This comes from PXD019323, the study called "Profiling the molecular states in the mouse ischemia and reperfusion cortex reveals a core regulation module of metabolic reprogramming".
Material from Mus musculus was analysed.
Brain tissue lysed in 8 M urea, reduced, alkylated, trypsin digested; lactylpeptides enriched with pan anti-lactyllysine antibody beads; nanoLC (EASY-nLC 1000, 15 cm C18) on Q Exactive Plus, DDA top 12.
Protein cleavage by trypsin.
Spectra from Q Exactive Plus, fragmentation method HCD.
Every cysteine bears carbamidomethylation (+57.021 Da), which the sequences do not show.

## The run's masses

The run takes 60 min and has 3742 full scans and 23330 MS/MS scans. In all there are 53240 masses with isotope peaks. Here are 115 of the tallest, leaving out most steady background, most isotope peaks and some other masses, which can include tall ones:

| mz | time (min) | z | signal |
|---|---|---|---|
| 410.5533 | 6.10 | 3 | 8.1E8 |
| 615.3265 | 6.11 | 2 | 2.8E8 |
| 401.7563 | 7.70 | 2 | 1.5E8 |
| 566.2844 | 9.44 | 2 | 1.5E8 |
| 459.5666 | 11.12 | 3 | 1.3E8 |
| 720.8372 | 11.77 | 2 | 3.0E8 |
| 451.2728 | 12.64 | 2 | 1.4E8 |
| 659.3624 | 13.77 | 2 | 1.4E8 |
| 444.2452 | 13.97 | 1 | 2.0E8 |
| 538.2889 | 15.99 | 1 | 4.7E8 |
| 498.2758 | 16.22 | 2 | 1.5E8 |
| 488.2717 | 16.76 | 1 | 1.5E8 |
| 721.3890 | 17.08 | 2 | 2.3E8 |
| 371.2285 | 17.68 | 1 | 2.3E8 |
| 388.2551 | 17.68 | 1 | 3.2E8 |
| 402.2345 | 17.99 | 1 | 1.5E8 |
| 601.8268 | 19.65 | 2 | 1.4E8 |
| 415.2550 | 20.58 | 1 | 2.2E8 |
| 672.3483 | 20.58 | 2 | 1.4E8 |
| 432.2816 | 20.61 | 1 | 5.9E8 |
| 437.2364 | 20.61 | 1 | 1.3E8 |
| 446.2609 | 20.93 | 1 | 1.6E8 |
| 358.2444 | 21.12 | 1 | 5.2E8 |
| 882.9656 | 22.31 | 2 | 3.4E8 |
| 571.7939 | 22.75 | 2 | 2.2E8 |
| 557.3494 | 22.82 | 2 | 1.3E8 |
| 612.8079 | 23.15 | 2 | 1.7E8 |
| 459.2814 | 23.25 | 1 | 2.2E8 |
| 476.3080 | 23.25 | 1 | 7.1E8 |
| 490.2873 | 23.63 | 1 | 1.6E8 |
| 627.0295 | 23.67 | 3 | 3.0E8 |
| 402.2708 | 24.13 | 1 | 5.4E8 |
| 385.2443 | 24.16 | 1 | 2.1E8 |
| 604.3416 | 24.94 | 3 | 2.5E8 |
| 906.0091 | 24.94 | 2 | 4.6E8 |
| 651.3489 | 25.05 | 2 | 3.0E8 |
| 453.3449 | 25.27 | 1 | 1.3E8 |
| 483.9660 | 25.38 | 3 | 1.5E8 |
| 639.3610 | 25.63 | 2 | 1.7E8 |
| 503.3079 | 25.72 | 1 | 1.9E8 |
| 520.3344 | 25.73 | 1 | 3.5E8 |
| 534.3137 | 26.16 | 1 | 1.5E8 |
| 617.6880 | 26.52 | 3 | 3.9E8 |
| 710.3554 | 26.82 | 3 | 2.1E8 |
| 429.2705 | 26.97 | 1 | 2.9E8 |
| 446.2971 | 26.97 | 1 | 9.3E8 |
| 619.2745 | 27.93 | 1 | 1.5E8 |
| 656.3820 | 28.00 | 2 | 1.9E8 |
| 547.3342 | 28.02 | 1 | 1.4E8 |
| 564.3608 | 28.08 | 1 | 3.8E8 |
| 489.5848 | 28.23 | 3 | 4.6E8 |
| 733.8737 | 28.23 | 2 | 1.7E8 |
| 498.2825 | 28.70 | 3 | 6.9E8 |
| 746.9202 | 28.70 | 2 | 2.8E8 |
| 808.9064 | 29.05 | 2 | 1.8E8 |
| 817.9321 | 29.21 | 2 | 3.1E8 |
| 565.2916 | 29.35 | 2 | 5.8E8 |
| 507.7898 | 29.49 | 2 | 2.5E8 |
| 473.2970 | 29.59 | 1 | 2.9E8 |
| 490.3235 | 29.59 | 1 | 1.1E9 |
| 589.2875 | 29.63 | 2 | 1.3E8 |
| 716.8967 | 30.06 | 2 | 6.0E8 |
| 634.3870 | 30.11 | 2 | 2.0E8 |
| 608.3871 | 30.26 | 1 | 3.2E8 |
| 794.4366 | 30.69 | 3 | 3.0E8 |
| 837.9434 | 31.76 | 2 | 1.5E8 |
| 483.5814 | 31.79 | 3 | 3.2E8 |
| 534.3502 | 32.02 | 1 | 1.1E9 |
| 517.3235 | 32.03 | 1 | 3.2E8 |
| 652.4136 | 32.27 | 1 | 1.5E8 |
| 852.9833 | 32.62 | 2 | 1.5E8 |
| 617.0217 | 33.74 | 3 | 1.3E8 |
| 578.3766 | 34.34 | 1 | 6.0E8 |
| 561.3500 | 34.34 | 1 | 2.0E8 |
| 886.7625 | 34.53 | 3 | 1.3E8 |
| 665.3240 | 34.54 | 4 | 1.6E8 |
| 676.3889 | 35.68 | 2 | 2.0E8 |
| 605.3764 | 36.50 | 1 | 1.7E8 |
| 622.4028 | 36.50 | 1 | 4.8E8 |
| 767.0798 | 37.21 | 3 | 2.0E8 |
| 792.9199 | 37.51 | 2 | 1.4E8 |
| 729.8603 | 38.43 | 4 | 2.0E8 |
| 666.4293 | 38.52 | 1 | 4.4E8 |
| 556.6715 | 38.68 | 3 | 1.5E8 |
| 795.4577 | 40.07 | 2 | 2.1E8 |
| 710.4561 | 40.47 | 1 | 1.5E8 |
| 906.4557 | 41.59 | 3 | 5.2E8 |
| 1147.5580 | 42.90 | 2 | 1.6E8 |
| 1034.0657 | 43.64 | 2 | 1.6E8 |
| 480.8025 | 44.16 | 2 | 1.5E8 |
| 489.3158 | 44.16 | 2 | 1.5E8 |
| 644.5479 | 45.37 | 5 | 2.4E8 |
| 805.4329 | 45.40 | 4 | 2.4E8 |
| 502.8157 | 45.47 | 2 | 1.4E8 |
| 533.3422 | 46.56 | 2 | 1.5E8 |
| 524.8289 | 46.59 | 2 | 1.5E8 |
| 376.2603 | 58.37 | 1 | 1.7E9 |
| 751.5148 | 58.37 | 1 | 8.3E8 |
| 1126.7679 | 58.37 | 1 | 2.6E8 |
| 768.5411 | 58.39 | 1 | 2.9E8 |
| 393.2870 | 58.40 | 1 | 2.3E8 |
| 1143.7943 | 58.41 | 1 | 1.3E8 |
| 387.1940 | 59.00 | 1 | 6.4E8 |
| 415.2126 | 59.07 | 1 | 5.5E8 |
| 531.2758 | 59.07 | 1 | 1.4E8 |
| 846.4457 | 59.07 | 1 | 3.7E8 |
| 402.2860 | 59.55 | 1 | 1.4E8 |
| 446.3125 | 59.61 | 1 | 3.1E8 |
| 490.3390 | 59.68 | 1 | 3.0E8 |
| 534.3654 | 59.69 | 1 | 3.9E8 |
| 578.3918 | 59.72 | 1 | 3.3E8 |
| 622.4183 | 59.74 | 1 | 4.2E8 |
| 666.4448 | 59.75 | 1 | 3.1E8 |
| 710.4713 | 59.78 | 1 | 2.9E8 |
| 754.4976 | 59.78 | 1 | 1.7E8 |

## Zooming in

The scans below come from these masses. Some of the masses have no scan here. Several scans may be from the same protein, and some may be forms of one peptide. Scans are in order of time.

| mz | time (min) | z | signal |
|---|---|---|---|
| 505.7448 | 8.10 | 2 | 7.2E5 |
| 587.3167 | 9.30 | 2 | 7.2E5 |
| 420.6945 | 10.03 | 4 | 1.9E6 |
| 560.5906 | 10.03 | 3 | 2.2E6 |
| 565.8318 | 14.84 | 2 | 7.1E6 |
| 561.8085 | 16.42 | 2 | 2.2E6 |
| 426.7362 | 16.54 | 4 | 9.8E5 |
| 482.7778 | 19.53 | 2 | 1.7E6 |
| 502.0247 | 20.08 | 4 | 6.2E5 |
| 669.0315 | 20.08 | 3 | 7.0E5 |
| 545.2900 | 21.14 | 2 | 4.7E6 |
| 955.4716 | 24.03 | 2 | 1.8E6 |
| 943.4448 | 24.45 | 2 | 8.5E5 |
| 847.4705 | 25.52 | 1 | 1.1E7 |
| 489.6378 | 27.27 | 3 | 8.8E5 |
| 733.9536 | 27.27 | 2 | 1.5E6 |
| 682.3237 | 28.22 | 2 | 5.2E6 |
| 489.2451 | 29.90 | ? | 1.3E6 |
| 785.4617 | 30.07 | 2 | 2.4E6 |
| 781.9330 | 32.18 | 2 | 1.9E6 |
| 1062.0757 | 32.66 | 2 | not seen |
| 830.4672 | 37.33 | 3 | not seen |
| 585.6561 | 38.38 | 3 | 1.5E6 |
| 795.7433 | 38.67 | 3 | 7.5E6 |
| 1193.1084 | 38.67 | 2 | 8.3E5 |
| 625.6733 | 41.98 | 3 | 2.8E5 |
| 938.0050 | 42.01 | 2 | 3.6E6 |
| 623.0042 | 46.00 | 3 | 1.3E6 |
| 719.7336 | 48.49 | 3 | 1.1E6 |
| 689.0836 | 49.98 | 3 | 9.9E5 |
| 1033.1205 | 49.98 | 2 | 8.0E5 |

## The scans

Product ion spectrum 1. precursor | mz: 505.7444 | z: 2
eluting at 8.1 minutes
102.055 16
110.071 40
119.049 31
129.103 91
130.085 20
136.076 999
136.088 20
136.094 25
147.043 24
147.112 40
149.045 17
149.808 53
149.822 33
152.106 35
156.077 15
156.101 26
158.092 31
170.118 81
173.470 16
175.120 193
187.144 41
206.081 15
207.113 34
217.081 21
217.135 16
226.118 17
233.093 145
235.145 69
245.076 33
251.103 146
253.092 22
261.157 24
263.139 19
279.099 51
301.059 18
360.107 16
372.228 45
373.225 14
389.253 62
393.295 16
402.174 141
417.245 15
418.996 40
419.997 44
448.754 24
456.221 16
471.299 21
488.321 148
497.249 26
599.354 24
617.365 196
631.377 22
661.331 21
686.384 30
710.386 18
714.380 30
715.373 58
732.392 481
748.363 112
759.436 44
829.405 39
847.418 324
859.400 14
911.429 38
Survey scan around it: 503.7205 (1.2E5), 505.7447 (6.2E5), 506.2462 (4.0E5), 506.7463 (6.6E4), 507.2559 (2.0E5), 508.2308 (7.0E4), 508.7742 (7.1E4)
Shortlist:
  YDDEVK[hydroxyisobutyryl]R (0.90)
Source protein: NADH dehydrogenase [ubiquinone] iron-sulfur protein 3, mitochondrial (Ndufs3, Q9DCT2)
Annotated peaks: {"imm E": 102.055, "imm Y": 136.076, "y(1)-NH3+": 158.092, "y(1)+": 175.120, "int DE-CO": 217.081, "int DE": 245.076, "a(2)+": 251.103, "b(2)+": 279.099, "int DDE": 360.107, "y(2)-NH3+": 372.228, "y(2)+": 389.253, "y(3)-NH3+": 471.299, "y(3)+": 488.321, "y(4)-H2O+": 599.354, "y(4)+": 617.365, "y(5)-H2O+": 714.380, "y(5)+": 732.392, "y(6)-H2O+": 829.405, "y(6)+": 847.418}

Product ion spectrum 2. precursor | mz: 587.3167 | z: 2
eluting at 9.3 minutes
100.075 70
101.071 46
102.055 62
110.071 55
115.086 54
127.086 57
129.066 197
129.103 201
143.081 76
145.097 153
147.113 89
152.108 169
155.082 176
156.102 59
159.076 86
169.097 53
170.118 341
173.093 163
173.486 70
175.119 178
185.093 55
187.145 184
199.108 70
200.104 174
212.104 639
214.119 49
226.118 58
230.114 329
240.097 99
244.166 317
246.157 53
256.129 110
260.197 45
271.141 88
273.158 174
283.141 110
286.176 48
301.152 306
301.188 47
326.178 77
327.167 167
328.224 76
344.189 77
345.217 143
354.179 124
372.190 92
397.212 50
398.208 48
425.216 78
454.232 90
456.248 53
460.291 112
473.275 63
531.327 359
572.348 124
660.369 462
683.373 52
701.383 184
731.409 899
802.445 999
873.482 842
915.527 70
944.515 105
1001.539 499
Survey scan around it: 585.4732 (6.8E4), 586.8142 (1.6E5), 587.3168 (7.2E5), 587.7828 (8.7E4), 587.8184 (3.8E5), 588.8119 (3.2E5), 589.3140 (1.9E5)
Shortlist:
  ATGAAAAEAK[hydroxyisobutyryl]AR (0.90)
Source protein: ATP-binding cassette sub-family F member 1 (Abcf1, Q6P542)
Annotated peaks: {"int GA-CO": 101.071, "imm E": 102.055, "int AA-CO": 115.086, "int GA": 129.066, "int AA": 143.081, "a(2)+": 145.097, "b(2)-H2O+": 155.082, "int TG": 159.076, "b(2)+": 173.093, "y(1)+": 175.119, "int GAA": 200.104, "b(3)-H2O+": 212.104, "int AAA": 214.119, "b(3)+": 230.114, "y(2)+": 246.157, "int GAAA": 271.141, "a(4)+": 273.158, "b(4)-H2O+": 283.141, "int AK[hydroxyisobutyryl]": 286.176, "b(4)+": 301.152, "b(5)-H2O+": 354.179, "b(5)+": 372.190, "b(6)-H2O+": 425.216, "y(3)+": 460.291, "y(4)+": 531.327, "y(5)+": 660.369, "y(6)+": 731.409, "y(7)+": 802.445, "y(8)+": 873.482, "y(9)+": 944.515, "y(10)+": 1001.539}

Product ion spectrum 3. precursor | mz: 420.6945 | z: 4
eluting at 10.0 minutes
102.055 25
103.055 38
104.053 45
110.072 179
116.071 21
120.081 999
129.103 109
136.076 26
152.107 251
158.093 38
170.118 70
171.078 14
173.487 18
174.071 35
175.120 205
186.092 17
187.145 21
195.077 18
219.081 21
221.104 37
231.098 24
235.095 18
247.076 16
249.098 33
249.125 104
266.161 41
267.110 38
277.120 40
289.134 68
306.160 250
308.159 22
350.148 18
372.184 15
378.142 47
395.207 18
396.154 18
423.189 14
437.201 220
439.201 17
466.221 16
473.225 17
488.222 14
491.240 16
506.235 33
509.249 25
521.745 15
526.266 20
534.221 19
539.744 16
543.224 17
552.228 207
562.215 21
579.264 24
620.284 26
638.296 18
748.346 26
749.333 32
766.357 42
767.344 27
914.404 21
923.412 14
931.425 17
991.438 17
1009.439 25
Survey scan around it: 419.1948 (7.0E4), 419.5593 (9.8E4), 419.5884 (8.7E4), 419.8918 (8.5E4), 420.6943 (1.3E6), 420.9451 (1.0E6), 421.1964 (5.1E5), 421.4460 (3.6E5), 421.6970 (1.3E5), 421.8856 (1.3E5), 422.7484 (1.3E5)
Shortlist:
  FEEHKNEK[hydroxyisobutyryl]DMMR (0.90)
Source protein: NADH dehydrogenase [ubiquinone] 1 beta subcomplex subunit 9 (Ndufb9, Q9CQJ8)
Annotated peaks: {"imm E": 102.055, "imm M": 104.053, "imm H": 110.072, "imm F": 120.081, "y(1)-NH3+": 158.093, "y(1)+": 175.120, "int DM-CO": 219.081, "int DM": 247.076, "int EH-H2O": 249.098, "a(2)+": 249.125, "int HK": 266.161, "int EH": 267.110, "b(2)+": 277.120, "y(2)-NH3+": 289.134, "y(2)+": 306.160, "int EEH-H2O": 378.142, "int EHK": 395.207, "int EEH": 396.154, "y(3)+": 437.201, "y(6)-H2O++": 439.201, "int EHKN": 509.249, "y(4)-H2O+": 534.221, "b(4)+": 543.224, "y(4)+": 552.228, "y(5)-H2O+": 748.346, "y(5)-NH3+": 749.333, "y(5)+": 766.357, "b(6)-H2O+": 767.344, "b(7)+": 914.404, "y(7)-H2O+": 991.438, "y(7)+": 1009.439}

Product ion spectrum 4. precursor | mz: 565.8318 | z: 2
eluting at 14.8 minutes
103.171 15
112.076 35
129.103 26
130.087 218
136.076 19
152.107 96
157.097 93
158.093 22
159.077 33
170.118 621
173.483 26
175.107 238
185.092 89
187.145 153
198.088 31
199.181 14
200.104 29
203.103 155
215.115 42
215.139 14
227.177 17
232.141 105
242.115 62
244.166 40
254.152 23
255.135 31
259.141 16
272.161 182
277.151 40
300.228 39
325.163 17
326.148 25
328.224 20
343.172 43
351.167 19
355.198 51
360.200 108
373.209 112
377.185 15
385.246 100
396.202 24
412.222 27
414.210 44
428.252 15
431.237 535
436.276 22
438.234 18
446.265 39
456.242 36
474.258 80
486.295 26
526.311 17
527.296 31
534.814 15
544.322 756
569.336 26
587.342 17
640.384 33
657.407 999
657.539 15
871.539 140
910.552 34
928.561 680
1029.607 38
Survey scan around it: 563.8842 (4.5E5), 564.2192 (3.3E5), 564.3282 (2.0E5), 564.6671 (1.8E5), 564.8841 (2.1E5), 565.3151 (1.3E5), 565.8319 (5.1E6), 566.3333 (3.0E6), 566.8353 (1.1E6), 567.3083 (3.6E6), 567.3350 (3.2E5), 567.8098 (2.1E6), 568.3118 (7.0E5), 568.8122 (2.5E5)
Shortlist:
  TTGK[hydroxyisobutyryl]LIAQGR (0.90)
Source protein: Acyl-coenzyme A thioesterase 13 (Acot13, Q9CQR4)
Annotated peaks: {"y(1)-NH3+": 158.093, "int TG": 159.077, "a(2)+": 175.107, "b(2)-H2O+": 185.092, "int LI-CO": 199.181, "int AQ": 200.104, "b(2)+": 203.103, "y(2)-NH3+": 215.115, "int LI": 227.177, "y(2)+": 232.141, "b(3)-H2O+": 242.115, "int GK[hydroxyisobutyryl]-CO": 244.166, "int GK[hydroxyisobutyryl]": 272.161, "int K[hydroxyisobutyryl]L-CO": 300.228, "int K[hydroxyisobutyryl]L": 328.224, "y(3)-NH3+": 343.172, "int TGK[hydroxyisobutyryl]-H2O": 355.198, "y(3)+": 360.200, "int TGK[hydroxyisobutyryl]": 373.209, "int GK[hydroxyisobutyryl]L": 385.246, "y(4)-NH3+": 414.210, "y(4)+": 431.237, "y(7)++": 436.276, "a(4)+": 446.265, "b(4)-H2O+": 456.242, "b(4)+": 474.258, "int TGK[hydroxyisobutyryl]L": 486.295, "y(5)-NH3+": 527.296, "y(5)+": 544.322, "b(5)-H2O+": 569.336, "b(5)+": 587.342, "y(6)-NH3+": 640.384, "y(6)+": 657.407, "y(7)+": 871.539, "y(8)+": 928.561, "y(9)+": 1029.607}

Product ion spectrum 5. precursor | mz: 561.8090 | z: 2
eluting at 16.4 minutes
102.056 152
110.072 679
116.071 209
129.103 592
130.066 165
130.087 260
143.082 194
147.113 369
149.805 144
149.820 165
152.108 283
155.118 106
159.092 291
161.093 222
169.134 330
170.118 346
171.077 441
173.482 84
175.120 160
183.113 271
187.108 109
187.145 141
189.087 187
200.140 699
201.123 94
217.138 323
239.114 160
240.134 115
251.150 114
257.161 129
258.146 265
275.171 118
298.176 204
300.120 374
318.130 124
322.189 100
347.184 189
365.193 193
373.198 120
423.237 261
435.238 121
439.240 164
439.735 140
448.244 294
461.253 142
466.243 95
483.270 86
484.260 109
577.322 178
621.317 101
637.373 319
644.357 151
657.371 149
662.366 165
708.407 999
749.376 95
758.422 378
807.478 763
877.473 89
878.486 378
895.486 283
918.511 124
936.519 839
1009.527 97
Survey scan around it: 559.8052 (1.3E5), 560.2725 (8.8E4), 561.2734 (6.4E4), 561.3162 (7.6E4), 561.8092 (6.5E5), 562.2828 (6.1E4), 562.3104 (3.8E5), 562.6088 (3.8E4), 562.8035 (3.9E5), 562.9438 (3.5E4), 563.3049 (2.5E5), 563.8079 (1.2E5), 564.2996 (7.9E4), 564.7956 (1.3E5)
Shortlist:
  IMSK[hydroxyisobutyryl]TTLDK (0.40)
Source protein: Sec1 family domain-containing protein 1 (Scfd1, Q8BRF7), if the peptide is right
Annotated peaks: {"y(1)-H2O+": 129.103, "y(1)-NH3+": 130.087, "y(1)+": 147.113, "a(2)+": 217.138, "y(5)+": 577.322, "y(7)+": 878.486, "y(8)+": 1009.527}

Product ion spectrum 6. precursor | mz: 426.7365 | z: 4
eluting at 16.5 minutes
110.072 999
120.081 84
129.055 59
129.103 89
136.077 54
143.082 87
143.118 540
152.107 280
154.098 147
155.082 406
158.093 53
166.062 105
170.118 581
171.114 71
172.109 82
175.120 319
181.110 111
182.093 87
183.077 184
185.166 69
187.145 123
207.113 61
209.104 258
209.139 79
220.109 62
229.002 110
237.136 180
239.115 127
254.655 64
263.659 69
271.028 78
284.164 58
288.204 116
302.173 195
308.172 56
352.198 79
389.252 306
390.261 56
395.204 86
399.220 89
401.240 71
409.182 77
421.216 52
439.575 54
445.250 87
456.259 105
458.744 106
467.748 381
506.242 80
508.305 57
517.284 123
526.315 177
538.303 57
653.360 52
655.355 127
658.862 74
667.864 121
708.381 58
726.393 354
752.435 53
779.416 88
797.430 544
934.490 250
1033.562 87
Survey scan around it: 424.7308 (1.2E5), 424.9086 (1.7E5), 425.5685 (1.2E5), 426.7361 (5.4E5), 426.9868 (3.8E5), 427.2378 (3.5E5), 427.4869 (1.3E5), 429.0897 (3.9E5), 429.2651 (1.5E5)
Shortlist: no reliable match

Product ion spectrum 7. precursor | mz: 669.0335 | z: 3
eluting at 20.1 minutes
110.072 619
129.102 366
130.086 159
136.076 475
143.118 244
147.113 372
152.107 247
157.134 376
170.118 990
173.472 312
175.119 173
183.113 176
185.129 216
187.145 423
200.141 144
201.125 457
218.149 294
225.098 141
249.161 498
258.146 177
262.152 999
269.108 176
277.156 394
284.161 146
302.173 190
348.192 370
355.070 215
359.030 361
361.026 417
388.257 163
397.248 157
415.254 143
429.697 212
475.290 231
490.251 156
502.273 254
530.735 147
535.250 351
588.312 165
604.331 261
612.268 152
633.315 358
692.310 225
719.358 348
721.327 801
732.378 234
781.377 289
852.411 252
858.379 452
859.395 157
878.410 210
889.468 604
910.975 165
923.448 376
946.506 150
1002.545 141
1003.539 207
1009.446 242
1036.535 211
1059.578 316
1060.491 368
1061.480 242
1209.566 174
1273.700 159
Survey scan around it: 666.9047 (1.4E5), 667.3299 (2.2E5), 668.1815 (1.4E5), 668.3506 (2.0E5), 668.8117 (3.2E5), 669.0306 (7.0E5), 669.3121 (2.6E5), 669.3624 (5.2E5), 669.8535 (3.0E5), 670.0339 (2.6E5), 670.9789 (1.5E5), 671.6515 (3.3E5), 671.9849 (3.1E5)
Shortlist:
  IASHSHVK[hydroxyisobutyryl]GLGLDESGLAK (0.90)
Source protein: RuvB-like 1 (Ruvbl1, P60122)
Annotated peaks: {"imm H": 110.072, "y(1)-H2O+": 129.102, "y(1)-NH3+": 130.086, "y(1)+": 147.113, "a(2)+": 157.134, "b(2)+": 185.129, "y(2)-H2O+": 200.141, "y(2)-NH3+": 201.125, "y(2)+": 218.149, "int SGL": 258.146, "y(4)+": 388.257, "y(5)+": 475.290, "b(9)++": 502.273, "y(6)+": 604.331, "b(6)+": 633.315, "y(7)+": 719.358, "b(7)+": 732.378, "y(9)+": 889.468, "y(17)++": 910.975, "b(8)+": 946.506, "y(10)+": 1002.545, "b(9)+": 1003.539, "y(11)+": 1059.578, "y(12)+": 1273.700}

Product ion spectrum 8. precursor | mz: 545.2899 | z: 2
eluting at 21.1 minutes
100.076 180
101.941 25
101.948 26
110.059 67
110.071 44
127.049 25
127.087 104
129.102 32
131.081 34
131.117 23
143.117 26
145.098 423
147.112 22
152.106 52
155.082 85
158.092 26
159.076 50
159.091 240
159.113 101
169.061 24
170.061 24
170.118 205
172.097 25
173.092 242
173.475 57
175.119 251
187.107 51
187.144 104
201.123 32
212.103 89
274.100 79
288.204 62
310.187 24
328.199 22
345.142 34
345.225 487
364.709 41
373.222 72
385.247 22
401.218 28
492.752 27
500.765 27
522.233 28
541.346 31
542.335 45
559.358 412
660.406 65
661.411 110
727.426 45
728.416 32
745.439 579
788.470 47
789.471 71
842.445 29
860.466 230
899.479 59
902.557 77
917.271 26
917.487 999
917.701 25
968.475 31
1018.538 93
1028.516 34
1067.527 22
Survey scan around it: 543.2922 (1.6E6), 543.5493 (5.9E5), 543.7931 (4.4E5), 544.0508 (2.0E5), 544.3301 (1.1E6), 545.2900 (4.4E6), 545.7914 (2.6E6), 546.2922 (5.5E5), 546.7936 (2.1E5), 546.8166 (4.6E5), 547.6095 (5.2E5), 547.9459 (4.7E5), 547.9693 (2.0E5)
Shortlist:
  ATGDWK[hydroxyisobutyryl]GLR (0.90)
Source protein: Large ribosomal subunit protein uL11 (Rpl12, P35979)
Annotated peaks: {"int TG-CO": 131.081, "a(2)+": 145.098, "b(2)-H2O+": 155.082, "y(1)-NH3+": 158.092, "int TG": 159.076, "imm W": 159.091, "b(2)+": 173.092, "y(1)+": 175.119, "b(3)-H2O+": 212.103, "y(2)+": 288.204, "y(3)-NH3+": 328.199, "b(4)+": 345.142, "y(3)+": 345.225, "y(5)-NH3++": 364.709, "y(5)++": 373.222, "int K[hydroxyisobutyryl]GL": 385.247, "int WK[hydroxyisobutyryl]": 401.218, "y(8)-H2O++": 500.765, "y(4)-H2O+": 541.346, "y(4)-NH3+": 542.335, "y(4)+": 559.358, "y(5)-NH3+": 728.416, "y(5)+": 745.439, "y(6)+": 860.466, "y(7)-H2O+": 899.479, "y(7)+": 917.487, "y(8)+": 1018.538}

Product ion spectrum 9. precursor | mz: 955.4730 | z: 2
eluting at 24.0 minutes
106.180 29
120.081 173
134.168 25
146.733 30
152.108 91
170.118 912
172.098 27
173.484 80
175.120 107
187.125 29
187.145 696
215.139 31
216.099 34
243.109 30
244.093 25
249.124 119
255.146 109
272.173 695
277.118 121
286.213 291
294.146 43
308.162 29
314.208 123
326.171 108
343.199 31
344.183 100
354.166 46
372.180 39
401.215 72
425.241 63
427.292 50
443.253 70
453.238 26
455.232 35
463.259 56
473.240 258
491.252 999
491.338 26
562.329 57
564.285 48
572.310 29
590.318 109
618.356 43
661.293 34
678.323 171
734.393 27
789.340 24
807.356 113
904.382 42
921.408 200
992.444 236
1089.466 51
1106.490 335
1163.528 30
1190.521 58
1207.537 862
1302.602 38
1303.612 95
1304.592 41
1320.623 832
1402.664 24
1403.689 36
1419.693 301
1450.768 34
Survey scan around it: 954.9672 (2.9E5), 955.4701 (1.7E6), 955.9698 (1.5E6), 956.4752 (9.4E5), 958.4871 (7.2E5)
Shortlist:
  FEK[hydroxyisobutyryl]VITNANENYEPR (0.90)
Source protein: Complement C1q subcomponent subunit B (C1qb, P14106)
Annotated peaks: {"imm F": 120.081, "y(1)+": 175.120, "int IT-CO": 187.145, "int IT": 215.139, "int TN": 216.099, "int NE": 244.093, "a(2)+": 249.124, "y(2)-NH3+": 255.146, "y(2)+": 272.173, "b(2)+": 277.118, "int K[hydroxyisobutyryl]V-CO": 286.213, "int K[hydroxyisobutyryl]V": 314.208, "int EK[hydroxyisobutyryl]-H2O": 326.171, "int EK[hydroxyisobutyryl]": 344.183, "y(3)+": 401.215, "int EK[hydroxyisobutyryl]V-H2O": 425.241, "int K[hydroxyisobutyryl]VI": 427.292, "int EK[hydroxyisobutyryl]V": 443.253, "a(3)+": 463.259, "b(3)-H2O+": 473.240, "b(3)+": 491.252, "a(4)+": 562.329, "y(4)+": 564.285, "b(4)-H2O+": 572.310, "b(4)+": 590.318, "y(5)-NH3+": 661.293, "y(5)+": 678.323, "y(7)-NH3+": 904.382, "y(7)+": 921.408, "y(8)+": 992.444, "y(9)-NH3+": 1089.466, "y(9)+": 1106.490, "y(10)-NH3+": 1190.521, "y(10)+": 1207.537, "y(11)-H2O+": 1302.602, "y(11)+": 1320.623, "y(12)-NH3+": 1402.664, "y(12)+": 1419.693}

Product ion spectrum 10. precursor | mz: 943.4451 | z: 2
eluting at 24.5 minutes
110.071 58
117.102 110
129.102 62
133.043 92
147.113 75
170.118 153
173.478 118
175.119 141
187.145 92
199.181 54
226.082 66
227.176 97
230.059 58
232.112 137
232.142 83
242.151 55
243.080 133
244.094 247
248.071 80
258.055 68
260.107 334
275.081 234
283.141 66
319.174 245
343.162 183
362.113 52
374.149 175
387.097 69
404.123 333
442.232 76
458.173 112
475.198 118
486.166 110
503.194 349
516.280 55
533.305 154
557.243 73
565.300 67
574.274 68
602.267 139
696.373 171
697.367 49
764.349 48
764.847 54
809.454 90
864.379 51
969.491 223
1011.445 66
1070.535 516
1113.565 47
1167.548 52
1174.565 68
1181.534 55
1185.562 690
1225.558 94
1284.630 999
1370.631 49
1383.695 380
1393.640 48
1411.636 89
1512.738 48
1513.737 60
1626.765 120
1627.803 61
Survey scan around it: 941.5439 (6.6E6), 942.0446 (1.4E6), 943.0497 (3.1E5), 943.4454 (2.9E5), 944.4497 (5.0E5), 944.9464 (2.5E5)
Shortlist:
  VCNEVVDTCLYK[hydroxyisobutyryl]GSR (0.90)
Source protein: Protein phosphatase 1A (Ppm1a, P49443)
Annotated peaks: {"imm C(cam)": 133.043, "y(1)+": 175.119, "int NE-H2O": 226.082, "a(2)+": 232.112, "int NE": 244.094, "b(2)+": 260.107, "int CN": 275.081, "y(3)+": 319.174, "int NEV": 343.162, "b(3)+": 374.149, "int CNE": 404.123, "int NEVV": 442.232, "a(4)+": 475.198, "b(4)-NH3+": 486.166, "b(4)+": 503.194, "y(4)-NH3+": 516.280, "y(4)+": 533.305, "b(5)+": 602.267, "y(5)+": 696.373, "y(6)+": 809.454, "y(7)+": 969.491, "y(8)+": 1070.535, "y(9)-H2O+": 1167.548, "y(9)+": 1185.562, "y(10)+": 1284.630, "y(11)+": 1383.695, "y(12)+": 1512.738, "y(12)+ 13C": 1513.737, "y(13)+": 1626.765}

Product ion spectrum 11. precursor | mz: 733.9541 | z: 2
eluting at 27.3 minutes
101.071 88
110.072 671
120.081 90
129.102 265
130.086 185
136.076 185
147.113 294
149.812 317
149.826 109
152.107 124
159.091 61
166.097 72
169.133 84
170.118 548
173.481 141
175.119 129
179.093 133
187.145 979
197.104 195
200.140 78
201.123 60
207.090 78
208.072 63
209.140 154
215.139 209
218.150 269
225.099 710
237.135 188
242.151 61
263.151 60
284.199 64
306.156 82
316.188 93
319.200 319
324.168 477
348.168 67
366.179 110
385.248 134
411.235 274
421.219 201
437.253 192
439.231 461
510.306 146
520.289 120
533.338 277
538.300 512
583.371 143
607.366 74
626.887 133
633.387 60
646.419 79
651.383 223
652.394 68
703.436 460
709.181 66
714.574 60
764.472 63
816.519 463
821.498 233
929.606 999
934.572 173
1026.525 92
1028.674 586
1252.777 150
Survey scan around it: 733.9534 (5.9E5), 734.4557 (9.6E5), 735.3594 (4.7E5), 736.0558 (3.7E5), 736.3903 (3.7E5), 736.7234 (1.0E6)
Shortlist:
  TISHVIIGLK[hydroxyisobutyryl]TAK (0.90)
Source protein: RuvB-like 1 (Ruvbl1, P60122)
Annotated peaks: {"imm H": 110.072, "y(1)-H2O+": 129.102, "y(1)-NH3+": 130.086, "y(1)+": 147.113, "a(2)+": 187.145, "int SH-CO": 197.104, "y(2)-H2O+": 200.140, "y(2)-NH3+": 201.123, "int SH-H2O": 207.090, "int HV-CO": 209.140, "b(2)+": 215.139, "y(2)+": 218.150, "int SH": 225.099, "int HV": 237.135, "int IIG": 284.199, "int SHV-H2O": 306.156, "int K[hydroxyisobutyryl]T": 316.188, "y(3)+": 319.200, "int SHV": 324.168, "int GLK[hydroxyisobutyryl]": 385.248, "a(4)+": 411.235, "b(4)-H2O+": 421.219, "int ISHV": 437.253, "b(4)+": 439.231, "a(5)+": 510.306, "b(5)-H2O+": 520.289, "y(4)+": 533.338, "b(5)+": 538.300, "y(10)++": 583.371, "y(11)++": 626.887, "y(5)+": 646.419, "b(6)+": 651.383, "b(12)-NH3++": 652.394, "y(6)+": 703.436, "b(7)+": 764.472, "y(7)+": 816.519, "b(8)+": 821.498, "y(8)+": 929.606, "b(9)+": 934.572, "y(9)+": 1028.674, "y(11)+": 1252.777}

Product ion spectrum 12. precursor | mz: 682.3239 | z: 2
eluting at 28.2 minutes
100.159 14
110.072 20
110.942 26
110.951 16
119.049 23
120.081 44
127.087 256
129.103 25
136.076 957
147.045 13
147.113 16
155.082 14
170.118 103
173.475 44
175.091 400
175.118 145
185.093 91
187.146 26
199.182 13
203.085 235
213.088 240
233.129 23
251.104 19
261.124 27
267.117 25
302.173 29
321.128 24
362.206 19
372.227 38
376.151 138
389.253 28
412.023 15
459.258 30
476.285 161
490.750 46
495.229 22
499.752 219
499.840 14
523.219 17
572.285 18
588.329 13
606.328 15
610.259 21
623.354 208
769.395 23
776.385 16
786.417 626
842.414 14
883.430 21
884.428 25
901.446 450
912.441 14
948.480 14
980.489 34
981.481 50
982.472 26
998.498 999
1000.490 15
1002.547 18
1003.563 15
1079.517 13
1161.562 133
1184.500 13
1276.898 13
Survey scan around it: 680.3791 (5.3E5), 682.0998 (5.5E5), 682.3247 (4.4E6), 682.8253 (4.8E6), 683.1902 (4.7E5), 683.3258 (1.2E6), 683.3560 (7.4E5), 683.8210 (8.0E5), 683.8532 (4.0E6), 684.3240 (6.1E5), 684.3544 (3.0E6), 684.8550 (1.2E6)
Shortlist:
  AMYPDYFSK[hydroxyisobutyryl]R (0.90)
Source protein: NADH dehydrogenase [ubiquinone] 1 beta subcomplex subunit 9 (Ndufb9, Q9CQJ8)
Annotated peaks: {"imm F": 120.081, "imm Y": 136.076, "a(2)+": 175.091, "y(1)+": 175.118, "int PD-CO": 185.093, "b(2)+": 203.085, "int PD": 213.088, "int YP-CO": 233.129, "int YP": 261.124, "int SK[hydroxyisobutyryl]": 302.173, "y(2)-NH3+": 372.227, "int YPD": 376.151, "y(2)+": 389.253, "y(3)-NH3+": 459.258, "y(3)+": 476.285, "y(7)-H2O++": 490.750, "y(7)++": 499.752, "int PDYF": 523.219, "y(8)-H2O++": 572.285, "y(4)-NH3+": 606.328, "y(4)+": 623.354, "y(5)-NH3+": 769.395, "y(5)+": 786.417, "y(6)-H2O+": 883.430, "y(6)+": 901.446, "y(7)-H2O+": 980.489, "y(7)+": 998.498, "y(8)+": 1161.562}

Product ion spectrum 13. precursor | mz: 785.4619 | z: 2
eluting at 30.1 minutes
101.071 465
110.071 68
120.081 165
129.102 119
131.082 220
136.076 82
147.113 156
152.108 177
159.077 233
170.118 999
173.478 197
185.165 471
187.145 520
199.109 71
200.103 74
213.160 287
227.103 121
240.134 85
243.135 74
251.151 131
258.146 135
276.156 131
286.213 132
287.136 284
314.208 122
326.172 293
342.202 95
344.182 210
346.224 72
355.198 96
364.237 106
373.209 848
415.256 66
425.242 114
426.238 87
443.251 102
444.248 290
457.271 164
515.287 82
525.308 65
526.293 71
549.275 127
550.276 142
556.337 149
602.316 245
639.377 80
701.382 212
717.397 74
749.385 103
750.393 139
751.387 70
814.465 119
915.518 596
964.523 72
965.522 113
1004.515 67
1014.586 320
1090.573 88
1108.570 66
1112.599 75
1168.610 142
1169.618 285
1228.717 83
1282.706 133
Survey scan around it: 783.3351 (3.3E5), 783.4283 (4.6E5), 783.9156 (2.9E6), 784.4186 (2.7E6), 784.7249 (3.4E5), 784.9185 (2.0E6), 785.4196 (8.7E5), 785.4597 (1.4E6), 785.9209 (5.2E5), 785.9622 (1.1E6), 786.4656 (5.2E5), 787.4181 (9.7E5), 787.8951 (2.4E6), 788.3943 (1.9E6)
Shortlist:
  VLEK[hydroxyisobutyryl]VTLVSAAPEK (0.90)
Source protein: Acyl-coenzyme A thioesterase 13 (Acot13, Q9CQR4)
Annotated peaks: {"y(1)-H2O+": 129.102, "y(1)+": 147.113, "a(2)+": 185.165, "b(2)+": 213.160, "int AAP": 240.134, "y(2)-H2O+": 258.146, "y(2)+": 276.156, "a(3)+": 314.208, "b(3)+": 342.202, "y(3)-H2O+": 355.198, "y(3)+": 373.209, "int K[hydroxyisobutyryl]VT": 415.256, "int EK[hydroxyisobutyryl]V-H2O": 425.242, "y(4)-H2O+": 426.238, "int EK[hydroxyisobutyryl]V": 443.251, "y(4)+": 444.248, "y(5)+": 515.287, "b(4)+": 556.337, "y(6)+": 602.316, "b(12)-NH3++": 639.377, "y(7)+": 701.382, "y(8)+": 814.465, "y(9)+": 915.518, "y(10)+": 1014.586, "y(11)+": 1228.717}

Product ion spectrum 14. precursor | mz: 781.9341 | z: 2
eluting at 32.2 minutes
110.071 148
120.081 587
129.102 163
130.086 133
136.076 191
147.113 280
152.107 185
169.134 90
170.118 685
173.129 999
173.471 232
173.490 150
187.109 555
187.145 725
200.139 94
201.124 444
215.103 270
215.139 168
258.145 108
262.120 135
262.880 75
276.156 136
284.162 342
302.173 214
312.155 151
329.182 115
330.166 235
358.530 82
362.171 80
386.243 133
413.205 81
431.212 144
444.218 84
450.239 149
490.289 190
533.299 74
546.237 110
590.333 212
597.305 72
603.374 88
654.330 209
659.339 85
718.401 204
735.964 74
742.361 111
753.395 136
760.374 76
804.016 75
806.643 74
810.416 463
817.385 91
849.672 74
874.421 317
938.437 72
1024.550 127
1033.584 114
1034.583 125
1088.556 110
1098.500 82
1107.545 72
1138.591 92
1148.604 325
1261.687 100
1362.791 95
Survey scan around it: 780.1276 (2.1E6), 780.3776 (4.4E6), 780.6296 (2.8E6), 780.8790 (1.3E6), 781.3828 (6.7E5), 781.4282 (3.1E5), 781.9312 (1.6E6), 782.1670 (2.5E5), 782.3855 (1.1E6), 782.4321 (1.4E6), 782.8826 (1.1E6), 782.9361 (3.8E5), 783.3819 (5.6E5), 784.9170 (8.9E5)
Shortlist:
  SLTLDTK[hydroxyisobutyryl]DLTIEK (0.90)
Source protein: Leukotriene A-4 hydrolase (Lta4h, P24527)
Annotated peaks: {"y(1)-H2O+": 129.102, "y(1)-NH3+": 130.086, "y(1)+": 147.113, "a(2)+": 173.129, "b(2)+": 201.124, "y(2)-H2O+": 258.145, "y(2)+": 276.156, "b(3)-H2O+": 284.162, "b(3)+": 302.173, "int TLD-H2O": 312.155, "int TLD": 330.166, "int DTK[hydroxyisobutyryl]-H2O": 413.205, "int DTK[hydroxyisobutyryl]": 431.212, "y(4)+": 490.289, "y(5)+": 603.374, "y(6)+": 718.401, "y(8)+": 1033.584, "y(8)+ 13C": 1034.583, "y(9)+": 1148.604, "y(10)+": 1261.687}

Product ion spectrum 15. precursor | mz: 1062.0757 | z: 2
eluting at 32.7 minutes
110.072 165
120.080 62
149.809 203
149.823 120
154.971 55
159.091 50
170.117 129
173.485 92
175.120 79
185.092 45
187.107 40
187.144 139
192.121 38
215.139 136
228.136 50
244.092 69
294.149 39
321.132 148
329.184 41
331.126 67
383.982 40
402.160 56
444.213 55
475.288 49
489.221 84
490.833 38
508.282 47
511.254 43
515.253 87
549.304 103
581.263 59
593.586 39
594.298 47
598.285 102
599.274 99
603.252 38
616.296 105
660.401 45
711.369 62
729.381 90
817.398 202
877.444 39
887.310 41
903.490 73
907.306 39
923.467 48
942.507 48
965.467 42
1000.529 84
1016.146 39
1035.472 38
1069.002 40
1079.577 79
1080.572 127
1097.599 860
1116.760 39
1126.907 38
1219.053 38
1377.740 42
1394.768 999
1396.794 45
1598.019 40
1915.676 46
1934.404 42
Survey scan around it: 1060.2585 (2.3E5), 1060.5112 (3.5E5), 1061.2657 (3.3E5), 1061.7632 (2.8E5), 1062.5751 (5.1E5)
Shortlist:
  TLASENIPSLPPGGELASK[hydroxyisobutyryl]R (0.35)
Source protein: Protein phosphatase 1A (Ppm1a, P49443), if the peptide is right
Annotated peaks: {"y(1)+": 175.120, "int PS": 185.092, "a(2)+": 187.144, "b(2)+": 215.139, "int NI": 228.136, "int EN": 244.092, "int SEN": 331.126, "int SENI": 444.213, "y(10)++": 549.304, "b(6)-H2O+": 598.285, "b(6)-NH3+": 599.274, "b(6)+": 616.296, "y(5)+": 660.401, "b(7)-H2O+": 711.369, "b(7)+": 729.381, "y(8)+": 903.490, "y(10)-H2O+": 1079.577, "y(10)-NH3+": 1080.572, "y(10)+": 1097.599, "y(13)-NH3+": 1377.740, "y(13)+": 1394.768}

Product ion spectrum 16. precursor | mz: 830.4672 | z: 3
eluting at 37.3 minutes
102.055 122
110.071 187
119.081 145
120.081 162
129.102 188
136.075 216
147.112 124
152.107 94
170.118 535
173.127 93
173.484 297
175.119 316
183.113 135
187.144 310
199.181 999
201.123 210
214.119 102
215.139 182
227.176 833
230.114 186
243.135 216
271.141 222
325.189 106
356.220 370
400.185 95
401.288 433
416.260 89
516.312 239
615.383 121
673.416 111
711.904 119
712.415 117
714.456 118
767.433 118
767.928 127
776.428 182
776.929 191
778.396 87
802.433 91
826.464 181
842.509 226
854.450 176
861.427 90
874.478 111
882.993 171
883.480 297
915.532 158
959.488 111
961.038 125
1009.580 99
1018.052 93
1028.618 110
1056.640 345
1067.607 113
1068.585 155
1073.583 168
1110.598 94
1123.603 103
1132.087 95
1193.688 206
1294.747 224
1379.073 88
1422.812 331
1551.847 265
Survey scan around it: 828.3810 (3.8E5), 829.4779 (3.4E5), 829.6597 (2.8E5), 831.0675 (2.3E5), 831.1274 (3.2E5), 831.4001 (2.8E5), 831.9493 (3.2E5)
Shortlist:
  ILEVNGVNVEGATHK[hydroxyisobutyryl]QVVDLIR (0.90)
Source protein: Sorting nexin-27 (Snx27, Q3UHD6)
Annotated peaks: {"imm E": 102.055, "imm H": 110.071, "y(1)+": 175.119, "a(2)+": 199.181, "int VN": 214.119, "int LE-CO": 215.139, "b(2)+": 227.176, "int GAT": 230.114, "int LE": 243.135, "int VNG": 271.141, "b(3)+": 356.220, "int EVNG": 400.185, "y(3)+": 401.288, "y(4)+": 516.312, "y(5)+": 615.383, "y(12)++": 711.904, "y(6)+": 714.456, "y(13)-H2O++": 767.433, "y(13)-H2O++ 13C": 767.928, "y(13)++": 776.428, "y(13)++ 13C": 776.929, "y(7)+": 842.509, "y(15)-NH3++": 874.478, "y(15)++": 882.993, "y(17)++": 961.038, "y(18)++": 1018.052, "y(8)+": 1056.640, "y(20)-NH3++": 1123.603, "y(9)+": 1193.688, "y(10)+": 1294.747, "y(12)+": 1422.812, "y(13)+": 1551.847}

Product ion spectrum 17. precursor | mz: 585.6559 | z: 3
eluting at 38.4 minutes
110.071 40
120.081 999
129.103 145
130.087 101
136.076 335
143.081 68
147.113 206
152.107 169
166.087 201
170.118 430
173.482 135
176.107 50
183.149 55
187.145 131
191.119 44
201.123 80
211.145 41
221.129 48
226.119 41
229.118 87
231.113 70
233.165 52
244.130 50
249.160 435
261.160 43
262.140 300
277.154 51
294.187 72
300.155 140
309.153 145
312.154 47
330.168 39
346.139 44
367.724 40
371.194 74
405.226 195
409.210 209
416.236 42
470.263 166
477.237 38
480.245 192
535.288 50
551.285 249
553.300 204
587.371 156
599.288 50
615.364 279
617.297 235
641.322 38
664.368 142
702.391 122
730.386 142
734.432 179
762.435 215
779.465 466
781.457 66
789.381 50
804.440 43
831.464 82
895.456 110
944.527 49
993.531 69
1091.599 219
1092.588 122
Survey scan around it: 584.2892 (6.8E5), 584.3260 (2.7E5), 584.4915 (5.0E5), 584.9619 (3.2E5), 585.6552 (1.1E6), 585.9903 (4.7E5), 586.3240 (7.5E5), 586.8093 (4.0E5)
Shortlist:
  FTRPLFK[hydroxyisobutyryl]DLAAFDK (0.90)
Source protein: Leukotriene A-4 hydrolase (Lta4h, P24527)
Annotated peaks: {"imm F": 120.081, "y(1)-H2O+": 129.103, "y(1)-NH3+": 130.087, "y(1)+": 147.113, "a(2)+": 221.129, "b(2)-H2O+": 231.113, "y(2)-H2O+": 244.130, "y(2)+": 262.140, "int DLA": 300.155, "int DLAA": 371.194, "b(3)+": 405.226, "y(3)+": 409.210, "int FK[hydroxyisobutyryl]D": 477.237, "y(4)+": 480.245, "y(5)+": 551.285, "a(5)+": 587.371, "b(5)+": 615.364, "y(6)+": 664.368, "b(6)+": 762.435, "y(13)++": 804.440, "y(8)+": 993.531, "b(8)+": 1091.599}

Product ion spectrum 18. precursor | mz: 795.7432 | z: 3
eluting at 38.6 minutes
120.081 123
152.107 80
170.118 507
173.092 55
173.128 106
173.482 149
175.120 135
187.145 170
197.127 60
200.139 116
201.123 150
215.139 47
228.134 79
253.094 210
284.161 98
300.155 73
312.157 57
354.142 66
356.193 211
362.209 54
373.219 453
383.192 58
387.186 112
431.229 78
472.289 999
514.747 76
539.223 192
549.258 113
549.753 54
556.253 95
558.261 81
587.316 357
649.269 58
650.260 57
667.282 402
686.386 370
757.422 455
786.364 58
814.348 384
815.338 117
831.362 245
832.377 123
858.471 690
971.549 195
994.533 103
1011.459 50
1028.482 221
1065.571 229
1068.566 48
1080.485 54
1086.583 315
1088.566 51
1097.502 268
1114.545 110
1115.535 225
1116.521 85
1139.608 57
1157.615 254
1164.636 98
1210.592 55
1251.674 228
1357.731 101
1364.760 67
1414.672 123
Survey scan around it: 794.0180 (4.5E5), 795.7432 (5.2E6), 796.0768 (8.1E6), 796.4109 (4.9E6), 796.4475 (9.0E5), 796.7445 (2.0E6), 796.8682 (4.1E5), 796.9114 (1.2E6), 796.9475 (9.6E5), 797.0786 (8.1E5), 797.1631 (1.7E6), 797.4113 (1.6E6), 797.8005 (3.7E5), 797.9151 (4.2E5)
Shortlist:
  DHTNAQFK[hydroxyisobutyryl]SLADLTAVDVPTR (0.90)
Source protein: NADH dehydrogenase [ubiquinone] iron-sulfur protein 3, mitochondrial (Ndufs3, Q9DCT2)
Annotated peaks: {"imm F": 120.081, "int TA": 173.092, "int SL-CO": 173.128, "y(1)+": 175.120, "int LT-CO": 187.145, "int VP": 197.127, "int SL": 201.123, "int LT": 215.139, "y(4)-NH3++": 228.134, "b(2)+": 253.094, "int LAD": 300.155, "int DVP": 312.157, "b(3)+": 354.142, "y(3)-NH3+": 356.193, "int FK[hydroxyisobutyryl]": 362.209, "y(3)+": 373.219, "int SLAD": 387.186, "y(4)+": 472.289, "b(8)++": 514.747, "b(5)+": 539.223, "b(9)-H2O++": 549.258, "b(9)-NH3++": 549.753, "b(9)++": 558.261, "y(5)+": 587.316, "b(6)-H2O+": 649.269, "b(6)-NH3+": 650.260, "b(6)+": 667.282, "y(6)+": 686.386, "y(7)+": 757.422, "b(7)+": 814.348, "y(8)+": 858.471, "y(9)+": 971.549, "b(8)-NH3+": 1011.459, "b(8)+": 1028.482, "y(10)-H2O+": 1068.566, "y(10)+": 1086.583, "b(9)-H2O+": 1097.502, "y(11)-H2O+": 1139.608, "y(11)+": 1157.615, "b(10)-H2O+": 1210.592, "y(13)+": 1357.731, "b(12)+": 1414.672}

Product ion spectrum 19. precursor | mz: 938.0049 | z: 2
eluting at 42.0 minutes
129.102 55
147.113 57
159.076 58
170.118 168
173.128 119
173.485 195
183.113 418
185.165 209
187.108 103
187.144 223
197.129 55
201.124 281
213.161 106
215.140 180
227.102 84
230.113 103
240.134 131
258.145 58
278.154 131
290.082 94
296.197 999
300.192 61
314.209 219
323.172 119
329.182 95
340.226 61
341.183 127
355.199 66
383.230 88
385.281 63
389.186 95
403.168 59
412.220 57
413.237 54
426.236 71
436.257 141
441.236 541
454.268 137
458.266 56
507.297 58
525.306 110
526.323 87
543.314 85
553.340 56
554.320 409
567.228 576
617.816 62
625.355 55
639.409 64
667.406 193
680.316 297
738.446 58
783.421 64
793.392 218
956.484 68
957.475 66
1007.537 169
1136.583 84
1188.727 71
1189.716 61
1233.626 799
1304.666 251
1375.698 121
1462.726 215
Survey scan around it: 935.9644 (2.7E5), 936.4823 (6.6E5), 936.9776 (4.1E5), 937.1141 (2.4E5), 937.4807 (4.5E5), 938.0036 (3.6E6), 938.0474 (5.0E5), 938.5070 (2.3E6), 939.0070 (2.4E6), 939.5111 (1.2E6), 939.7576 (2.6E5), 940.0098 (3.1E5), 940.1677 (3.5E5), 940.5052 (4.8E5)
Shortlist:
  VTLVSAAPEK[hydroxyisobutyryl]LICEMK (0.90)
Source protein: Acyl-coenzyme A thioesterase 13 (Acot13, Q9CQR4)
Annotated peaks: {"y(1)-H2O+": 129.102, "y(1)+": 147.113, "int SA": 159.076, "a(2)+": 173.128, "b(2)-H2O+": 183.113, "int LV-CO": 185.165, "int VS": 187.108, "int TL-CO": 187.144, "int TL-H2O": 197.129, "b(2)+": 201.124, "int LV": 213.161, "int TL": 215.140, "int PE": 227.102, "int SAA": 230.113, "int AAP": 240.134, "int VSA": 258.145, "y(2)+": 278.154, "int CE": 290.082, "b(3)-H2O+": 296.197, "int LVS": 300.192, "b(3)+": 314.209, "int VSAA": 329.182, "y(3)-H2O+": 389.186, "int ICE": 403.168, "int PEK[hydroxyisobutyryl]": 441.236, "b(6)-H2O+": 553.340, "int PEK[hydroxyisobutyryl]L": 554.320, "y(4)+": 567.228, "int PEK[hydroxyisobutyryl]LI": 667.406, "y(5)+": 680.316, "y(6)+": 793.392, "y(7)+": 1007.537, "y(8)+": 1136.583, "y(9)+": 1233.626, "y(10)+": 1304.666, "y(11)+": 1375.698, "y(12)+": 1462.726}

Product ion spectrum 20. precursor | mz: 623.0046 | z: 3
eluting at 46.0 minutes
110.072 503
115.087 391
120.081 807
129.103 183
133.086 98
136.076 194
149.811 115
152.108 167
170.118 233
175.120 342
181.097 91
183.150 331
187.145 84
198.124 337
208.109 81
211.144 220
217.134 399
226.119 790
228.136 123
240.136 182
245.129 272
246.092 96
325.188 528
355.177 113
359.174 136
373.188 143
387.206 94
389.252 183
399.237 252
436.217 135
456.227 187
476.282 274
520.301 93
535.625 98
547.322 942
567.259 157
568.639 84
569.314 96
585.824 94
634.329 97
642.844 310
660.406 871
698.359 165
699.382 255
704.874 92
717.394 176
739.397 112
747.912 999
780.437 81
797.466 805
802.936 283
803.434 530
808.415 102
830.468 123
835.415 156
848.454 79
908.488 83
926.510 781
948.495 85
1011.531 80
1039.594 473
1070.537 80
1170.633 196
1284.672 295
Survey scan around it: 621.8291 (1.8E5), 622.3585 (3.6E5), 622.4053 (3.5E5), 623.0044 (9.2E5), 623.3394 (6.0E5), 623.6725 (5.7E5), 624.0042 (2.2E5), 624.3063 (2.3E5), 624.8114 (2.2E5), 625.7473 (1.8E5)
Shortlist:
  FPQPLNMLEHLASK[hydroxyisobutyryl]R (0.90)
Source protein: Neutral alpha-glucosidase AB (Ganab, Q8BHN3)
Annotated peaks: {"imm H": 110.072, "imm F": 120.081, "y(1)+": 175.120, "int PL-CO": 183.150, "int PQ-CO": 198.124, "int PL": 211.144, "a(2)+": 217.134, "int PQ": 226.119, "int LN": 228.136, "b(2)+": 245.129, "int NM": 246.092, "int PLN": 325.188, "b(3)-H2O+": 355.177, "int LNM": 359.174, "b(3)+": 373.188, "y(2)+": 389.252, "y(6)++": 399.237, "int PLNM": 456.227, "y(3)+": 476.282, "y(8)++": 520.301, "y(4)+": 547.322, "int PLNML": 569.314, "y(9)++": 585.824, "y(10)-NH3++": 634.329, "y(10)++": 642.844, "y(5)+": 660.406, "int PLNMLE": 698.359, "y(11)++": 699.382, "y(12)-NH3++": 739.397, "y(12)++": 747.912, "y(6)-NH3+": 780.437, "y(6)+": 797.466, "y(13)-H2O++": 802.936, "y(13)-NH3++": 803.434, "y(7)+": 926.510, "y(8)+": 1039.594, "b(9)+": 1070.537, "y(9)+": 1170.633, "y(10)+": 1284.672}

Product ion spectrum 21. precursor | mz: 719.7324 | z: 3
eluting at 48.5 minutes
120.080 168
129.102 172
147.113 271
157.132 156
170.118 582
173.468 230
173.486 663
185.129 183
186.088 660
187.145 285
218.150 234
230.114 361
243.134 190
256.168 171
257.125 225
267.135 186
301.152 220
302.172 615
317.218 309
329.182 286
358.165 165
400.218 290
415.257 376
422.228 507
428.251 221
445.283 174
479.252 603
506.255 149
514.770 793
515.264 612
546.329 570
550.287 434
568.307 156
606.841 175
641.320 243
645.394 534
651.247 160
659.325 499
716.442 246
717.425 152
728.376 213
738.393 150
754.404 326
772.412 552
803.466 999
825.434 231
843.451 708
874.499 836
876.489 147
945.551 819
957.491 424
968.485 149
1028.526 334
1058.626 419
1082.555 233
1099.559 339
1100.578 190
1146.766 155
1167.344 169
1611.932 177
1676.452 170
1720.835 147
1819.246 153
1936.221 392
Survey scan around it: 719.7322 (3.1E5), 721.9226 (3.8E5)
Shortlist:
  SK[hydroxyisobutyryl]LEDIANAALAASAVTQVAK (0.80)
Source protein: Sec1 family domain-containing protein 1 (Scfd1, Q8BRF7), if the peptide is right
Annotated peaks: {"y(1)-H2O+": 129.102, "y(1)+": 147.113, "int IA-CO": 157.132, "int IA": 185.129, "int AN": 186.088, "y(2)+": 218.150, "int TQ": 230.114, "int LE": 243.134, "int AAL": 256.168, "int ANA": 257.125, "int AASA": 301.152, "b(2)+": 302.172, "y(3)+": 317.218, "int VTQ": 329.182, "int LED": 358.165, "int AVTQ": 400.218, "b(3)+": 415.257, "b(7)++": 422.228, "y(4)-NH3+": 428.251, "y(4)+": 445.283, "b(8)++": 479.252, "b(9)-NH3++": 506.255, "b(9)++": 514.770, "y(5)+": 546.329, "b(10)++": 550.287, "b(5)-H2O+": 641.320, "y(6)+": 645.394, "b(5)+": 659.325, "y(7)+": 716.442, "b(6)-H2O+": 754.404, "b(6)+": 772.412, "y(8)+": 803.466, "b(7)-H2O+": 825.434, "b(7)+": 843.451, "y(9)+": 874.499, "y(10)+": 945.551, "b(8)+": 957.491, "b(9)+": 1028.526, "y(11)+": 1058.626, "b(10)-NH3+": 1082.555, "b(10)+": 1099.559}

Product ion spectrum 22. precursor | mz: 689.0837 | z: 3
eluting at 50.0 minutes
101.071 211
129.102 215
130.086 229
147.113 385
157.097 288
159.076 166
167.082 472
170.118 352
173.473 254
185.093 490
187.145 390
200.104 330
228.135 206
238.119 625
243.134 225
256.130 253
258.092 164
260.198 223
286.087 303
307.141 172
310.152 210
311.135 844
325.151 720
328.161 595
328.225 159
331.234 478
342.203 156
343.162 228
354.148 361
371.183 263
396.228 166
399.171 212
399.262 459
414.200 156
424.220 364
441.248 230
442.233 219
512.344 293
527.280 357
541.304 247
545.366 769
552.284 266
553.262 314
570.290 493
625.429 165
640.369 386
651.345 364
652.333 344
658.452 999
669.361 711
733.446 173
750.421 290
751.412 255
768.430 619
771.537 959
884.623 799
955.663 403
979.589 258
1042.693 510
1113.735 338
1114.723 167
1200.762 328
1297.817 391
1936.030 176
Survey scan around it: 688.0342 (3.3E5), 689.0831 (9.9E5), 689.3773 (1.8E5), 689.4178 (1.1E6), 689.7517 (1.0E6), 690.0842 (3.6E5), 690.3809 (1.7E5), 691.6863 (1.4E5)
Shortlist:
  QAQIEVVPSASALIIK[hydroxyisobutyryl]ALK (0.90)
Source protein: Large ribosomal subunit protein uL11 (Rpl12, P35979)
Annotated peaks: {"a(1)+": 101.071, "y(1)-H2O+": 129.102, "y(1)-NH3+": 130.086, "y(1)+": 147.113, "int PS-CO": 157.097, "int SA": 159.076, "int PS-H2O": 167.082, "int PS": 185.093, "b(2)+": 200.104, "int PSA-H2O": 238.119, "int IE": 243.134, "int PSA": 256.130, "y(2)+": 260.198, "b(3)-H2O+": 310.152, "b(3)-NH3+": 311.135, "b(3)+": 328.161, "int IK[hydroxyisobutyryl]": 328.225, "y(3)+": 331.234, "int IEV": 342.203, "int PSAS": 343.162, "int IK[hydroxyisobutyryl]A": 399.262, "int PSASA": 414.200, "b(4)-NH3+": 424.220, "b(4)+": 441.248, "int AQIE": 442.233, "int IIK[hydroxyisobutyryl]A": 512.344, "y(4)+": 545.366, "b(5)-H2O+": 552.284, "b(5)-NH3+": 553.262, "b(5)+": 570.290, "b(6)-H2O+": 651.345, "b(6)-NH3+": 652.333, "y(5)+": 658.452, "b(6)+": 669.361, "b(7)-H2O+": 750.421, "b(7)+": 768.430, "y(6)+": 771.537, "y(7)+": 884.623, "y(8)+": 955.663, "y(9)+": 1042.693, "y(10)+": 1113.735, "y(11)+": 1200.762, "y(12)+": 1297.817}

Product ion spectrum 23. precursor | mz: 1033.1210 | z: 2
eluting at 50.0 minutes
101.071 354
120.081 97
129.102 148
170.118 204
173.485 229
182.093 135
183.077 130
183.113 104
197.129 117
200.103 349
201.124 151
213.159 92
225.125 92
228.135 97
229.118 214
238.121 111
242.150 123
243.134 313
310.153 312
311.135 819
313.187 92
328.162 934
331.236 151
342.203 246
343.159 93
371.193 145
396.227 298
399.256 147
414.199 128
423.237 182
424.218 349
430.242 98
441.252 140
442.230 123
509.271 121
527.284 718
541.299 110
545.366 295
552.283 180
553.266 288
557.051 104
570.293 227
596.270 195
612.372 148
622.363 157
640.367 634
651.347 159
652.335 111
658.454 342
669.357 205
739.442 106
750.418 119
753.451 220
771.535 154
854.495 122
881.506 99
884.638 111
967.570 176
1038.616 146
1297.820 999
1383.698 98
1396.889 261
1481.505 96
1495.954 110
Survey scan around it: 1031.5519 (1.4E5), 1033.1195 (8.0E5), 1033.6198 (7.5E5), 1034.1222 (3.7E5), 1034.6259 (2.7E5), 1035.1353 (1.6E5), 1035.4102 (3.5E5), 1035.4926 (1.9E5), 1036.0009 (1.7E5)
Same neutral mass as scan 22, at another charge and at about the same time. Recurring here: that scan's b(5)+, b(6)+, y(3)+, y(4)+, y(5)+, y(6)+, y(7)+ and y(12)+.
Shortlist:
  QAQIEVVPSASALIIK[hydroxyisobutyryl]ALK (0.90)
Source protein: Large ribosomal subunit protein uL11 (Rpl12, P35979)
Annotated peaks: {"a(1)+": 101.071, "y(1)-H2O+": 129.102, "b(2)-H2O+": 182.093, "b(2)-NH3+": 183.077, "int VP": 197.129, "b(2)+": 200.103, "int EV-CO": 201.124, "int IE-H2O": 225.125, "int EV": 229.118, "int QI": 242.150, "int IE": 243.134, "b(3)-H2O+": 310.153, "b(3)-NH3+": 311.135, "int AQI": 313.187, "b(3)+": 328.162, "y(3)+": 331.236, "int IEV": 342.203, "int QIE": 371.193, "int PSASA": 414.199, "b(4)-H2O+": 423.237, "b(4)-NH3+": 424.218, "b(4)+": 441.252, "int AQIE": 442.230, "int PSASAL": 527.284, "y(4)+": 545.366, "b(5)-H2O+": 552.283, "b(5)-NH3+": 553.266, "b(5)+": 570.293, "b(6)-H2O+": 651.347, "b(6)-NH3+": 652.335, "y(5)+": 658.454, "b(6)+": 669.357, "b(7)-H2O+": 750.418, "y(6)+": 771.535, "y(7)+": 884.638, "y(12)+": 1297.820, "y(13)+": 1396.889, "y(14)+": 1495.954}

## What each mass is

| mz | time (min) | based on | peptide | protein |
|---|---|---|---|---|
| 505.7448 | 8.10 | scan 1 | YDDEVK[hydroxyisobutyryl]R | Ndufs3 |
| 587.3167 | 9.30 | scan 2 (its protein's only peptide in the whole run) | ATGAAAAEAK[hydroxyisobutyryl]AR | Abcf1 (rests on one peptide) |
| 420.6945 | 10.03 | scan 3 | FEEHKNEK[hydroxyisobutyryl]DMMR | Ndufb9 |
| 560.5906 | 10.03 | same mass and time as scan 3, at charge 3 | FEEHKNEK[hydroxyisobutyryl]DMMR | Ndufb9 |
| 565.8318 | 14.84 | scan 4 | TTGK[hydroxyisobutyryl]LIAQGR | Acot13 |
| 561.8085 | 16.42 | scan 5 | IMSK[hydroxyisobutyryl]TTLDK (only a guess) | Scfd1, if the peptide is right |
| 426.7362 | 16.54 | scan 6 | unassigned | - |
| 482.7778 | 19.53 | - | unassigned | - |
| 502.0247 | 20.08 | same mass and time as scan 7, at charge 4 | IASHSHVK[hydroxyisobutyryl]GLGLDESGLAK | Ruvbl1 |
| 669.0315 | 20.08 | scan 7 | IASHSHVK[hydroxyisobutyryl]GLGLDESGLAK | Ruvbl1 |
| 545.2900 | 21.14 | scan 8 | ATGDWK[hydroxyisobutyryl]GLR | Rpl12 |
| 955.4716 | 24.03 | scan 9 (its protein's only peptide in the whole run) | FEK[hydroxyisobutyryl]VITNANENYEPR | C1qb (rests on one peptide) |
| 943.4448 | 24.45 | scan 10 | VCNEVVDTCLYK[hydroxyisobutyryl]GSR | Ppm1a |
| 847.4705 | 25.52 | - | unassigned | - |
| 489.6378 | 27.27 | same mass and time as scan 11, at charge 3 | TISHVIIGLK[hydroxyisobutyryl]TAK | Ruvbl1 |
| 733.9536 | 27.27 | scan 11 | TISHVIIGLK[hydroxyisobutyryl]TAK | Ruvbl1 |
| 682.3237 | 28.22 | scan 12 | AMYPDYFSK[hydroxyisobutyryl]R | Ndufb9 |
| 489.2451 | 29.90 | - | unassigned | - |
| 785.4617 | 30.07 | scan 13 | VLEK[hydroxyisobutyryl]VTLVSAAPEK | Acot13 |
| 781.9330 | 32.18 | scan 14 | SLTLDTK[hydroxyisobutyryl]DLTIEK | Lta4h |
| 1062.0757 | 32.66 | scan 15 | TLASENIPSLPPGGELASK[hydroxyisobutyryl]R (only a guess) | Ppm1a, if the peptide is right |
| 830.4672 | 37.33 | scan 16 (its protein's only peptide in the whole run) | ILEVNGVNVEGATHK[hydroxyisobutyryl]QVVDLIR | Snx27 (rests on one peptide) |
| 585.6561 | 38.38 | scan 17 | FTRPLFK[hydroxyisobutyryl]DLAAFDK | Lta4h |
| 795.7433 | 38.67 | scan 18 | DHTNAQFK[hydroxyisobutyryl]SLADLTAVDVPTR | Ndufs3 |
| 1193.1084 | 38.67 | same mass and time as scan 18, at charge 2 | DHTNAQFK[hydroxyisobutyryl]SLADLTAVDVPTR | Ndufs3 |
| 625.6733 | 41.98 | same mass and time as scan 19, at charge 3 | VTLVSAAPEK[hydroxyisobutyryl]LICEMK | Acot13 |
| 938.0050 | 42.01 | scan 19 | VTLVSAAPEK[hydroxyisobutyryl]LICEMK | Acot13 |
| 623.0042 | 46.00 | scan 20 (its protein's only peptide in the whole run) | FPQPLNMLEHLASK[hydroxyisobutyryl]R | Ganab (rests on one peptide) |
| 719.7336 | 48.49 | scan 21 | SK[hydroxyisobutyryl]LEDIANAALAASAVTQVAK (uncertain) | Scfd1, if the peptide is right |
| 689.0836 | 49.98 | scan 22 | QAQIEVVPSASALIIK[hydroxyisobutyryl]ALK | Rpl12 |
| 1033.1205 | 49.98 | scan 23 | QAQIEVVPSASALIIK[hydroxyisobutyryl]ALK | Rpl12 |

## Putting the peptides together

- Scans 1 and 18: 2 peptides of NADH dehydrogenase [ubiquinone] iron-sulfur protein 3, mitochondrial (Ndufs3, Q9DCT2). These scans cover residues 101-121 and 211-217 of its 263 residues.
- Scans 3 and 12: 2 peptides of NADH dehydrogenase [ubiquinone] 1 beta subcomplex subunit 9 (Ndufb9, Q9CQJ8). These scans cover residues 48-59 and 113-122 of its 179 residues.
- Scans 4, 13 and 19: 3 peptides of Acyl-coenzyme A thioesterase 13 (Acot13, Q9CQR4). These scans cover residues 24-43 and 124-133 of its 140 residues.
- Scans 7 and 11: 2 peptides of RuvB-like 1 (Ruvbl1, P60122). These scans cover residues 15-33 and 153-165 of its 456 residues.
- Scans 8, 22 and 23: 2 peptides of Large ribosomal subunit protein uL11 (Rpl12, P35979). These scans cover residues 49-57 and 68-86 of its 165 residues.
- Scans 14 and 17: 2 peptides of Leukotriene A-4 hydrolase (Lta4h, P24527). These scans cover residues 52-64 and 567-580 of its 611 residues.